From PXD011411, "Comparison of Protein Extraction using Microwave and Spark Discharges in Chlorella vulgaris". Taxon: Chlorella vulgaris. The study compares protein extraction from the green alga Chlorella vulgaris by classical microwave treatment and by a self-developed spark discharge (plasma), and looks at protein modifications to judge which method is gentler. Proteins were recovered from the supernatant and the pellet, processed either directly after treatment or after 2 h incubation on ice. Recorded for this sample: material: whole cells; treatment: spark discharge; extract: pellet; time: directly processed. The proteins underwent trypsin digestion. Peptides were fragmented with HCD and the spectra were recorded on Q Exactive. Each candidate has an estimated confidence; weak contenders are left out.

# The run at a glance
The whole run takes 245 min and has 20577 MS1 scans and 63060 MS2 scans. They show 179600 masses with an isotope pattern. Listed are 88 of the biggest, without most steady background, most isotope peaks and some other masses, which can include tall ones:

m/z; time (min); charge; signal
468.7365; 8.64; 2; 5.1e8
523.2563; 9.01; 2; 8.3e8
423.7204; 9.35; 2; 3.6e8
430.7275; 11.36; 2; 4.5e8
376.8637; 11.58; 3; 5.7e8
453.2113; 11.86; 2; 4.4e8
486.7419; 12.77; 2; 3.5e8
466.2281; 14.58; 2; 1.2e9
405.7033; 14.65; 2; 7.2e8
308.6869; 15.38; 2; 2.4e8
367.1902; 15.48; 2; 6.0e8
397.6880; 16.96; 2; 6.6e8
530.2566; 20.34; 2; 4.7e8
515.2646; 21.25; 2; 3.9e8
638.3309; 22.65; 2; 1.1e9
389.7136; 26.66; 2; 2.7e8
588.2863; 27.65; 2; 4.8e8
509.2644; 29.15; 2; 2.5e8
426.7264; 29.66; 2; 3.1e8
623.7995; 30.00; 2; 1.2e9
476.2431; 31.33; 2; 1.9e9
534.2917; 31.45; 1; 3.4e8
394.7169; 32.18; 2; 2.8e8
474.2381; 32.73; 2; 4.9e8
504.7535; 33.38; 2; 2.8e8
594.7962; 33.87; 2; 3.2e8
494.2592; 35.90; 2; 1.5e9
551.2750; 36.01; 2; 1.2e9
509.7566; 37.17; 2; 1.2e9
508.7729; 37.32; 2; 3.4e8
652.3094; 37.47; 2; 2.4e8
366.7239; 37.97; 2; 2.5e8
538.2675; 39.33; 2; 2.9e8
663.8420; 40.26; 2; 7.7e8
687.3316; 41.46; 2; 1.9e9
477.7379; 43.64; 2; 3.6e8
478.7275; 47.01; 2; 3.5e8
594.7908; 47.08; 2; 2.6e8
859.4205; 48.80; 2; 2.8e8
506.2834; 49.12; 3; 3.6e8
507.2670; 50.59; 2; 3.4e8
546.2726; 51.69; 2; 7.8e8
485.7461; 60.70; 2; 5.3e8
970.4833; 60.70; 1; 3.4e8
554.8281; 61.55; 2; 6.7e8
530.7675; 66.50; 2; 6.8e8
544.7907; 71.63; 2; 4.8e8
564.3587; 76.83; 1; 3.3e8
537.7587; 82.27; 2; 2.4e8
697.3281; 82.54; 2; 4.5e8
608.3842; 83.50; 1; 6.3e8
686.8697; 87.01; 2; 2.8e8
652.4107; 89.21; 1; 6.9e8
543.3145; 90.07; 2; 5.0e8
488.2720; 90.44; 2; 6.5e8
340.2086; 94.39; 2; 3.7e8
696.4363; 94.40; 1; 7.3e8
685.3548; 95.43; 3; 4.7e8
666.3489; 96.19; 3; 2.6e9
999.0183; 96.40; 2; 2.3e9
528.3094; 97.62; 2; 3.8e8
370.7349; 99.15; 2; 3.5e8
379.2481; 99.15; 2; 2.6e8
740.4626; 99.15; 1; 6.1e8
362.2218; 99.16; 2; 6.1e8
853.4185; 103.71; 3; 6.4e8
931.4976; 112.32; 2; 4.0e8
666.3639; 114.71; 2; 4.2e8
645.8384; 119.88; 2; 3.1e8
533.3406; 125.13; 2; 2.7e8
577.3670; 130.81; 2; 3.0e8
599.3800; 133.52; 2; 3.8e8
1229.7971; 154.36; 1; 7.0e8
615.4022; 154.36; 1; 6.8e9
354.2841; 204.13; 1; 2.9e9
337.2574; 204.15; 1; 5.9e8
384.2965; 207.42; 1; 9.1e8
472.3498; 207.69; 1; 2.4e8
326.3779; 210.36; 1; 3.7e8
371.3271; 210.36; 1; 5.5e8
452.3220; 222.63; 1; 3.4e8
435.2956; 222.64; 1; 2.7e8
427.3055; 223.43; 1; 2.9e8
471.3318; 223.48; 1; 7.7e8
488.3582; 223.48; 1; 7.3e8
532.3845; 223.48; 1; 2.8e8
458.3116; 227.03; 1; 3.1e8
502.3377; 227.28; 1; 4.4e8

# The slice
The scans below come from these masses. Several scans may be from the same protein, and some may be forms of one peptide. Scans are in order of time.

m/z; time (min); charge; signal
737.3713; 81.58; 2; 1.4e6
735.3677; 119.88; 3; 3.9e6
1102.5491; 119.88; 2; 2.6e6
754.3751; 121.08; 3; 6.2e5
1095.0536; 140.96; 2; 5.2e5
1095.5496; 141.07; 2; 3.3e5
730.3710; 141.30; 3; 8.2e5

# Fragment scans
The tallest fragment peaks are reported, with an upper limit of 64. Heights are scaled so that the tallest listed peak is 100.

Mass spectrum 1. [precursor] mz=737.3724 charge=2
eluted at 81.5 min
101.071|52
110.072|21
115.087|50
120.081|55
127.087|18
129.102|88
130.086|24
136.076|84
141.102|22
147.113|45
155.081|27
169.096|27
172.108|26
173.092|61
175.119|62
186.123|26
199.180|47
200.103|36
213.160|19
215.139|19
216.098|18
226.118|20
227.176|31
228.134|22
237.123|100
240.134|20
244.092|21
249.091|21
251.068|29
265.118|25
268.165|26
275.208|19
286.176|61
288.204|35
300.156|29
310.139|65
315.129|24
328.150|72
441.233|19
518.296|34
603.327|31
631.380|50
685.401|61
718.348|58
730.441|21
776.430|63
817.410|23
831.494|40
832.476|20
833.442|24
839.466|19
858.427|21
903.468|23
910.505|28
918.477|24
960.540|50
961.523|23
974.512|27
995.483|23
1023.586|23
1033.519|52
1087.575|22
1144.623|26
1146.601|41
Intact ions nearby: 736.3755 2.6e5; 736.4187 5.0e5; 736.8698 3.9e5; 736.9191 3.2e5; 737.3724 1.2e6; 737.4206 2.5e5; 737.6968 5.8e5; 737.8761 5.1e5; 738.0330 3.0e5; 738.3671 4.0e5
First choice: TYTM(ox)ETVLTELR via the M+1 peak
How sure: 99%
Also possible: none close
Protein: UBC core domain-containing protein (D9Q98_007589, A0A9D4TLH3)
Peaks accounted for: y1 175.119 | y2 288.204 | y4 518.296 | y5 631.380 | y6 730.441 | y7 831.494 | y8 960.540 | b2 265.118 | y10-CH4SO 1144.623 | a2 237.123 | immonium Y 136.076

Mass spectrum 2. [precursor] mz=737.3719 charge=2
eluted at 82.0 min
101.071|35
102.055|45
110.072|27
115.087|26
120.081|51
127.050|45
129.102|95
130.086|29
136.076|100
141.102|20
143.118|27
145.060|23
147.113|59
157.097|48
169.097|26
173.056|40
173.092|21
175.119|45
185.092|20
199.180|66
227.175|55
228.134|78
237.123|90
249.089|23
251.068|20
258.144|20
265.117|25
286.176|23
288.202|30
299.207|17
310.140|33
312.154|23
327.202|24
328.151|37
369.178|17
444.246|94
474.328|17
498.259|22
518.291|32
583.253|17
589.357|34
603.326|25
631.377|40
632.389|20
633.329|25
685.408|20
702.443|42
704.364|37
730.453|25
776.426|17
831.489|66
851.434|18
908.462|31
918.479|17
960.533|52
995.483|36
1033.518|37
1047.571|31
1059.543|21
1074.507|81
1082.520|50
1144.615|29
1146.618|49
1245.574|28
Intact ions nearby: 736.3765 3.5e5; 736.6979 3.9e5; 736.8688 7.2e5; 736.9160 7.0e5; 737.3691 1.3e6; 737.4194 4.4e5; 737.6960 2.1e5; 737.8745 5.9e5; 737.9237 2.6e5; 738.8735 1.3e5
First choice: TYTM(ox)ETVLTELR via the M+1 peak
How sure: 99%
Also possible: none close
Protein: UBC core domain-containing protein (D9Q98_007589, A0A9D4TLH3)
Peaks accounted for: y1 175.119 | y2 288.202 | y4 518.291 | y5 631.377 | y6 730.453 | y7 831.489 | y8 960.533 | b2 265.117 | y10-CH4SO 1144.615 | a2 237.123 | immonium E 102.055 | immonium Y 136.076

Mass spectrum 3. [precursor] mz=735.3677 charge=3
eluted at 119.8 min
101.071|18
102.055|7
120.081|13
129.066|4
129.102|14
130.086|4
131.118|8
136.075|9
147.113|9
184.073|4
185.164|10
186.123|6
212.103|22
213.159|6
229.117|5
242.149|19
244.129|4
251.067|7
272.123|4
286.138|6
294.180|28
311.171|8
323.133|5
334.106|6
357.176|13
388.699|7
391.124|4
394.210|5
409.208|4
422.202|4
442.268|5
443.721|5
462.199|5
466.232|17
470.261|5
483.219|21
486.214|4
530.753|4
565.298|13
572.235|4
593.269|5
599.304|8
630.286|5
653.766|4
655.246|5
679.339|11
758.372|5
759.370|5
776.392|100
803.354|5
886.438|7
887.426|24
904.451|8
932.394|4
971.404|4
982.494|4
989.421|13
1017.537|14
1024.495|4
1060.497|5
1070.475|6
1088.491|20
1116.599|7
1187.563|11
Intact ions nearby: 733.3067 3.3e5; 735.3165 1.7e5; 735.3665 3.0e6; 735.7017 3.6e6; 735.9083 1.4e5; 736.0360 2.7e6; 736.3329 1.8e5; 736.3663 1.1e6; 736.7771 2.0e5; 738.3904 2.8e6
First choice: AGLDLEGM(ox)EGVVLQPNVGDFK
How sure: 99%
Also possible: none close
Protein: Ferredoxin thioredoxin reductase alpha chain domain-containing protein (D9Q98_006055, A0A9D4TX09)
Peaks accounted for: y1 147.113 | y2 294.180 | y3 409.208 | y4 466.232 | y5 565.298 | y6 679.339 | y7 776.392 | y7^2 388.699 | y8 904.451 | y9 1017.537 | y10 1116.599 | b2 129.066 | b3 242.149 | b4 357.176 | b5 470.261 | b6 599.304 | b8 803.354 | b9 932.394 | b10 989.421 | b11 1088.491 | b12 1187.563 | y1-H2O 129.102 | y1-NH3 130.086 | y7-H2O 758.372 | y7-NH3 759.370 | y8-H2O 886.438 | y8-NH3 887.426 | y8-H2O^2 443.721 | b10-H2O 971.404 | b11-CH4SO 1024.495 | b11-H2O 1070.475 | a2 101.071 | a5 442.268 | a11 1060.497 | VL-CO internal 185.164 | PN internal 212.103 | VL internal 213.159 | LD internal 229.117 | VGD internal 272.123 | GLD internal 286.138 | PNV internal 311.171 | EGM(ox) internal 334.106 | GM(ox)EG internal 391.124 | PNVGD internal 483.219 | PNVGDF internal 630.286 | immonium E 102.055 | immonium F 120.081

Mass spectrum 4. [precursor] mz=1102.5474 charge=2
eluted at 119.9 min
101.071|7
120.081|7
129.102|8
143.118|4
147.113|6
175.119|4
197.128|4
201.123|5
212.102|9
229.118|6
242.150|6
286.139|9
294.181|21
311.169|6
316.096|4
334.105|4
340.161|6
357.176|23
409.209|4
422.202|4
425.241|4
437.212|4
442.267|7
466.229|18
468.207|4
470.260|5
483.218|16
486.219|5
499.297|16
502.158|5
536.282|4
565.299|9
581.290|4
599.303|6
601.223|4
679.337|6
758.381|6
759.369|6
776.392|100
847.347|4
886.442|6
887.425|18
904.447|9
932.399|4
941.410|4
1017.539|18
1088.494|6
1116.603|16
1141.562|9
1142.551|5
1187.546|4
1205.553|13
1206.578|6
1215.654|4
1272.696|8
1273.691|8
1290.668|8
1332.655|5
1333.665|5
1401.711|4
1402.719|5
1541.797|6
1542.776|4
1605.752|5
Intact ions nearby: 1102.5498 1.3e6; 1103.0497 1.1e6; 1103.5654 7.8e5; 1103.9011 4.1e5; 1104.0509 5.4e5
The same neutral mass as scan 3, in a different charge state and at about the same time. The peaks in common include that scan's y3, y4, y5, y6, y7, y8, y9 and y10.
First choice: AGLDLEGM(ox)EGVVLQPNVGDFK
How sure: 99%
Also possible: none close
Protein: Ferredoxin thioredoxin reductase alpha chain domain-containing protein (D9Q98_006055, A0A9D4TX09)
Peaks accounted for: y1 147.113 | y2 294.181 | y3 409.209 | y4 466.229 | y5 565.299 | y6 679.337 | y7 776.392 | y8 904.447 | y9 1017.539 | y10 1116.603 | y11 1215.654 | y12 1272.696 | y13 1401.711 | b3 242.150 | b4 357.176 | b5 470.260 | b6 599.303 | b9 932.399 | b11 1088.494 | b12 1187.546 | y1-H2O 129.102 | y7-H2O 758.381 | y7-NH3 759.369 | y8-H2O 886.442 | y8-NH3 887.425 | y15-CH4SO 1541.797 | b6-H2O 581.290 | a2 101.071 | a5 442.267 | LD-CO internal 201.123 | PN internal 212.102 | LD internal 229.118 | GLD internal 286.139 | PNV internal 311.169 | EGM(ox)-H2O internal 316.096 | EGM(ox) internal 334.105 | QPN internal 340.161 | PNVGD internal 483.218 | immonium F 120.081 | y12 13C 1273.691 | y13 13C 1402.719

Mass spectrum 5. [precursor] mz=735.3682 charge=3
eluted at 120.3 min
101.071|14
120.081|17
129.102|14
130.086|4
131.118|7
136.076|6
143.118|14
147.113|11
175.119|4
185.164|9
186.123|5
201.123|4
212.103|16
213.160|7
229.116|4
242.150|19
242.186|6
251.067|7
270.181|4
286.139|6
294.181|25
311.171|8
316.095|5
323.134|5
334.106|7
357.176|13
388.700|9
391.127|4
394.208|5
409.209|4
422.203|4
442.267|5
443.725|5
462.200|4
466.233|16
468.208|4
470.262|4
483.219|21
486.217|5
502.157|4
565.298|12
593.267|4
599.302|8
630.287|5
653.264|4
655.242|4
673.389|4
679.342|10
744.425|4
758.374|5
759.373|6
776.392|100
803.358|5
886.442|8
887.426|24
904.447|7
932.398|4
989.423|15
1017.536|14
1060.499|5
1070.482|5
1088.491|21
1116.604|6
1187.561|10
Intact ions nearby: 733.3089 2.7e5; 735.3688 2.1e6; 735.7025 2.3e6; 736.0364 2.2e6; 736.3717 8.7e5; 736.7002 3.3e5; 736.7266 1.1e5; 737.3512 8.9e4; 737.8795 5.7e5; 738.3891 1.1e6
Same precursor as scan 3. The peaks in common include that scan's y4, y5, y6, y7, y7^2, y8, y9 and y10.
First choice: AGLDLEGM(ox)EGVVLQPNVGDFK
How sure: 99%
Also possible: none close
Protein: Ferredoxin thioredoxin reductase alpha chain domain-containing protein (D9Q98_006055, A0A9D4TX09)
Peaks accounted for: y1 147.113 | y2 294.181 | y3 409.209 | y4 466.233 | y5 565.298 | y6 679.342 | y7 776.392 | y7^2 388.700 | y8 904.447 | y9 1017.536 | y10 1116.604 | b3 242.150 | b4 357.176 | b5 470.262 | b6 599.302 | b8 803.358 | b9 932.398 | b10 989.423 | b11 1088.491 | b12 1187.561 | y1-H2O 129.102 | y1-NH3 130.086 | y7-NH3 759.373 | y8-H2O 886.442 | y8-NH3 887.426 | y8-H2O^2 443.725 | b11-H2O 1070.482 | a2 101.071 | a5 442.267 | a11 1060.499 | VL-CO internal 185.164 | LD-CO internal 201.123 | PN internal 212.103 | VL internal 213.160 | LD internal 229.116 | GLD internal 286.139 | PNV internal 311.171 | EGM(ox)-H2O internal 316.095 | EGM(ox) internal 334.106 | GM(ox)EG internal 391.127 | PNVGD internal 483.219 | PNVGDF internal 630.287 | immonium F 120.081

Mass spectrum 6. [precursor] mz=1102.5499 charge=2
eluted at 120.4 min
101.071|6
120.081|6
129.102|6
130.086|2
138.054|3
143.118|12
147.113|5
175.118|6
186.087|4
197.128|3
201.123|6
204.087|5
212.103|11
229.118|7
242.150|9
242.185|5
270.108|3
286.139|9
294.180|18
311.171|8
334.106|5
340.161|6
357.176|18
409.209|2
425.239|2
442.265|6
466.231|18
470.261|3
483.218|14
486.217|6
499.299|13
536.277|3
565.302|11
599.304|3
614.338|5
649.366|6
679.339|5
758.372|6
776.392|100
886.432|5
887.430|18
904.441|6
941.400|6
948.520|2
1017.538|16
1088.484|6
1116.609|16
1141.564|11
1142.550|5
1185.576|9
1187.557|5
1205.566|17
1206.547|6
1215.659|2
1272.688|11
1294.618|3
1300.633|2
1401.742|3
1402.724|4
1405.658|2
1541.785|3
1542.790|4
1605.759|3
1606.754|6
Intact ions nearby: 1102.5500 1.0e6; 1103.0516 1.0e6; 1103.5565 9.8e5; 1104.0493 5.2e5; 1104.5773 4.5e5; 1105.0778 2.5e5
The same neutral mass as scan 5, at another charge and at about the same time. Shared peaks include that scan's y3, y4, y5, y6, y7, y8, y9 and y10.
First choice: AGLDLEGM(ox)EGVVLQPNVGDFK
How sure: 99%
Also possible: none close
Protein: Ferredoxin thioredoxin reductase alpha chain domain-containing protein (D9Q98_006055, A0A9D4TX09)
Peaks accounted for: y1 147.113 | y2 294.180 | y3 409.209 | y4 466.231 | y5 565.302 | y6 679.339 | y7 776.392 | y8 904.441 | y9 1017.538 | y10 1116.609 | y11 1215.659 | y12 1272.688 | y13 1401.742 | b3 242.150 | b4 357.176 | b5 470.261 | b6 599.304 | b11 1088.484 | b12 1187.557 | b13 1300.633 | y1-H2O 129.102 | y1-NH3 130.086 | y7-H2O 758.372 | y8-H2O 886.432 | y8-NH3 887.430 | y15-CH4SO 1541.785 | a2 101.071 | a5 442.265 | LD-CO internal 201.123 | PN internal 212.103 | LD internal 229.118 | GLD internal 286.139 | PNV internal 311.171 | EGM(ox) internal 334.106 | QPN internal 340.161 | PNVGD internal 483.218 | immonium F 120.081 | y15-CH4SO 13C 1542.790

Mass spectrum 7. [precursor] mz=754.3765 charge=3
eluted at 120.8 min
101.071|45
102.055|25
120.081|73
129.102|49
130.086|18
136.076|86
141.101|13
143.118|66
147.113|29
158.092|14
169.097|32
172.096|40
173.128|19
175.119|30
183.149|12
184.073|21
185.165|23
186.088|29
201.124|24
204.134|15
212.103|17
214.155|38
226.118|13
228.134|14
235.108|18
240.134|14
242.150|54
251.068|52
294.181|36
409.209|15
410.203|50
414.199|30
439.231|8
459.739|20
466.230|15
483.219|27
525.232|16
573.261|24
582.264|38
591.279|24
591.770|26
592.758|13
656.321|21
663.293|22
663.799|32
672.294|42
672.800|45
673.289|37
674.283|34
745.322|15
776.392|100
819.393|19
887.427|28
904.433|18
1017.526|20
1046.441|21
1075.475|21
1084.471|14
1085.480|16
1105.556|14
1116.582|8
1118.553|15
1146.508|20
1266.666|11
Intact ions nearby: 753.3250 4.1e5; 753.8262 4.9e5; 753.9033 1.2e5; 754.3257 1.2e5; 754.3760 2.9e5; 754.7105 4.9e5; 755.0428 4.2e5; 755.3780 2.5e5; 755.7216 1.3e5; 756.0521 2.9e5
First choice: (cam)-AGLDLEGM(ox)EGVVLQPNVGDFK
How sure: 40%
Also possible: AGLD(cam)LEGM(ox)EGVVLQPNVGDFK (25%)
Same sequence; the site is what is uncertain.
Protein: Ferredoxin thioredoxin reductase alpha chain domain-containing protein (D9Q98_006055, A0A9D4TX09), if the peptide is right
Fragments explained for the leading candidate: y1 147.113 | y2 294.181 | y3 409.209 | y4 466.230 | y7 776.392 | y9 1017.526 | b2 186.088 | b4 414.199 | b6 656.321 | b10 1046.441 | y1-H2O 129.102 | y1-NH3 130.086 | y8-NH3 887.427 | a1 101.071 | a2 158.092 | QPNV internal 439.231 | PNVGD internal 483.219 | immonium E 102.055 | immonium F 120.081

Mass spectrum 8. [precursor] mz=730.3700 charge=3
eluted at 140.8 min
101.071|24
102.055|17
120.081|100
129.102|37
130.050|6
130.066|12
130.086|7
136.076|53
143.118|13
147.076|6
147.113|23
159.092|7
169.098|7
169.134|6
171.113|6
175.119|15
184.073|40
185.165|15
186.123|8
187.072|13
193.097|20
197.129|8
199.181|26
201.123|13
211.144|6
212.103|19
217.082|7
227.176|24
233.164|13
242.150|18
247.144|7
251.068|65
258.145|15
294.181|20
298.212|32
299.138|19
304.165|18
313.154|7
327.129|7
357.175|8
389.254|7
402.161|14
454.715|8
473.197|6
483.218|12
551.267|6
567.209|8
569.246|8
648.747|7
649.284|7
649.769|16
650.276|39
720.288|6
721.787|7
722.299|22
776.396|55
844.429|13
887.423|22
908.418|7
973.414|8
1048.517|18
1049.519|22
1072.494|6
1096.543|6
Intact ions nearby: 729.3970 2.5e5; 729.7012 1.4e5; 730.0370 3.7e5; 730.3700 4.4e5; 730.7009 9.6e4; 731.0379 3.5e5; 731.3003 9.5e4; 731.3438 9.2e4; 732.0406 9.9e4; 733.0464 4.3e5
First choice: AGLDLEGMEGVVLQPNVGDFK via the M+1 peak
How sure: 90%
Also possible: none close
Protein: Ferredoxin thioredoxin reductase alpha chain domain-containing protein (D9Q98_006055, A0A9D4TX09)
Peaks accounted for: y1 147.113 | y2 294.181 | y7 776.396 | b3 242.150 | b4 357.175 | b10 973.414 | b11 1072.494 | y1-H2O 129.102 | y1-NH3 130.086 | y8-NH3 887.423 | a2 101.071 | PNVGD internal 483.218 | immonium E 102.055 | immonium F 120.081

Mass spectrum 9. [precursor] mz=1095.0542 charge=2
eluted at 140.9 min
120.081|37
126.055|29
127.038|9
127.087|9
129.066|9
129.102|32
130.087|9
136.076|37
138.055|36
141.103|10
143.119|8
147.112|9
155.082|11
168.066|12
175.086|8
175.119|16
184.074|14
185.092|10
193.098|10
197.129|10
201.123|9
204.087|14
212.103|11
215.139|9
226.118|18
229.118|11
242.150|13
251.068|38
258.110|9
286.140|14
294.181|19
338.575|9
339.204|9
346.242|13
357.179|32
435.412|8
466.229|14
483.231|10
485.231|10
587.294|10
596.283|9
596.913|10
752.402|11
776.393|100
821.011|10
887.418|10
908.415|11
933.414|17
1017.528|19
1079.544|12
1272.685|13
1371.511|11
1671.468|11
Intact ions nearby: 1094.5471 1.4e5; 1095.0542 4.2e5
First choice: AGLDLEGMEGVVLQPNVGDFK via the M+1 peak
How sure: 90%
Also possible: none close
Protein: Ferredoxin thioredoxin reductase alpha chain domain-containing protein (D9Q98_006055, A0A9D4TX09)
Peaks accounted for: y1 147.112 | y2 294.181 | y4 466.229 | y7 776.393 | y9 1017.528 | y12 1272.685 | b2 129.066 | b3 242.150 | b4 357.179 | y1-H2O 129.102 | y1-NH3 130.087 | y8-NH3 887.418 | GLD internal 286.140 | LQP internal 339.204 | immonium F 120.081

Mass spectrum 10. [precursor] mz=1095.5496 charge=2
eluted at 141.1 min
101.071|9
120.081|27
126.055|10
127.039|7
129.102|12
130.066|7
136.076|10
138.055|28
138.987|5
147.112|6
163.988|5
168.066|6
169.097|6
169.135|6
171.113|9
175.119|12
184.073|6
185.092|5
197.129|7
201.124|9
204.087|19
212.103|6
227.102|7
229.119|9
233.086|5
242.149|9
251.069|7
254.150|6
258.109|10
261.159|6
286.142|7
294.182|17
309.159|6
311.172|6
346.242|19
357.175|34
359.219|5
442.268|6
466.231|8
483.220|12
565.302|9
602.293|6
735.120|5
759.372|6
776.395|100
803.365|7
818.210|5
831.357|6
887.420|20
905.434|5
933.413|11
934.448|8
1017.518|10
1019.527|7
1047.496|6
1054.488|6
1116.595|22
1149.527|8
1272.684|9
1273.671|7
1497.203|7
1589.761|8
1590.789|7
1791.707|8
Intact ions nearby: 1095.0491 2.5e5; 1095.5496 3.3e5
First choice: AGLDLEGMEGVVLQPNVGDFK via the M+2 peak
How sure: 95%
Also possible: AGLDLEGMEGVVLQ(deam)PNVGDFK via the M+1 peak (5%)
The extra dalton could be deamidation or an isotope peak.
Protein: Ferredoxin thioredoxin reductase alpha chain domain-containing protein (D9Q98_006055, A0A9D4TX09)
Fragments explained for the leading candidate: y1 147.112 | y2 294.182 | y4 466.231 | y5 565.302 | y7 776.395 | y9 1017.518 | y10 1116.595 | y12 1272.684 | b3 242.149 | b4 357.175 | y1-H2O 129.102 | y7-NH3 759.372 | y8-NH3 887.420 | b11-H2O 1054.488 | a2 101.071 | GL internal 171.113 | LD-CO internal 201.124 | PN internal 212.103 | LD internal 229.119 | PNV internal 311.172 | PNVGD internal 483.220 | immonium F 120.081

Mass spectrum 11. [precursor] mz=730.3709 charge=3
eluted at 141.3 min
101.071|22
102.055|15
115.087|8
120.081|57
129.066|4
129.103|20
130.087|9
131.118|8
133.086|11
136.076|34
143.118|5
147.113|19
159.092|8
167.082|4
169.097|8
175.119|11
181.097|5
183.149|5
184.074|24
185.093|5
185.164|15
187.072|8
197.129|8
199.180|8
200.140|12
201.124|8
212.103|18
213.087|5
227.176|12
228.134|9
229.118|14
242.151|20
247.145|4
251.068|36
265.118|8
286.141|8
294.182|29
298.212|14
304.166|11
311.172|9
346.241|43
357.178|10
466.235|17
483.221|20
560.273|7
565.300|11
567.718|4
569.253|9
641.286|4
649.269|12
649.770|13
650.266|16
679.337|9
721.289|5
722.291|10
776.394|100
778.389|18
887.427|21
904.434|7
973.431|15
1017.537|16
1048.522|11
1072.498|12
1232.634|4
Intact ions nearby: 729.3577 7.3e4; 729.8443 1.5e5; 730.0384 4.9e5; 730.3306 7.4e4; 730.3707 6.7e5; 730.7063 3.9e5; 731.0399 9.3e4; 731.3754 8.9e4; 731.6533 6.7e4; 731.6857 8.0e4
First choice: AGLDLEGMEGVVLQPNVGDFK via the M+1 peak
How sure: 99%
Also possible: none close
Protein: Ferredoxin thioredoxin reductase alpha chain domain-containing protein (D9Q98_006055, A0A9D4TX09)
Peaks accounted for: y1 147.113 | y2 294.182 | y4 466.235 | y5 565.300 | y6 679.337 | y7 776.394 | y9 1017.537 | b2 129.066 | b3 242.151 | b4 357.178 | b10 973.431 | b11 1072.498 | y1-H2O 129.103 | y1-NH3 130.087 | y8-NH3 887.427 | a2 101.071 | GLD internal 286.141 | PNV internal 311.172 | PNVGD internal 483.221 | immonium E 102.055 | immonium F 120.081

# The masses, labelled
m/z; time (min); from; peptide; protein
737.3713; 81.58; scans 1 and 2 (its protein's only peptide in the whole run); TYTM(ox)ETVLTELR via the M+1 peak; UBC core domain-containing protein (A0A9D4TLH3) (rests on one peptide)
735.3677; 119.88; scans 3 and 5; AGLDLEGM(ox)EGVVLQPNVGDFK; Ferredoxin thioredoxin reductase alpha chain domain-containing protein (A0A9D4TX09)
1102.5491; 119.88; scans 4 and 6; AGLDLEGM(ox)EGVVLQPNVGDFK; Ferredoxin thioredoxin reductase alpha chain domain-containing protein (A0A9D4TX09)
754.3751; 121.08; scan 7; (cam)-AGLDLEGM(ox)EGVVLQPNVGDFK (only a guess); Ferredoxin thioredoxin reductase alpha chain domain-containing protein (A0A9D4TX09), if the peptide is right
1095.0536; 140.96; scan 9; AGLDLEGMEGVVLQPNVGDFK via the M+1 peak; Ferredoxin thioredoxin reductase alpha chain domain-containing protein (A0A9D4TX09)
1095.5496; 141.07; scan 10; AGLDLEGMEGVVLQPNVGDFK via the M+2 peak; Ferredoxin thioredoxin reductase alpha chain domain-containing protein (A0A9D4TX09)
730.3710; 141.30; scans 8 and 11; AGLDLEGMEGVVLQPNVGDFK via the M+1 peak; Ferredoxin thioredoxin reductase alpha chain domain-containing protein (A0A9D4TX09)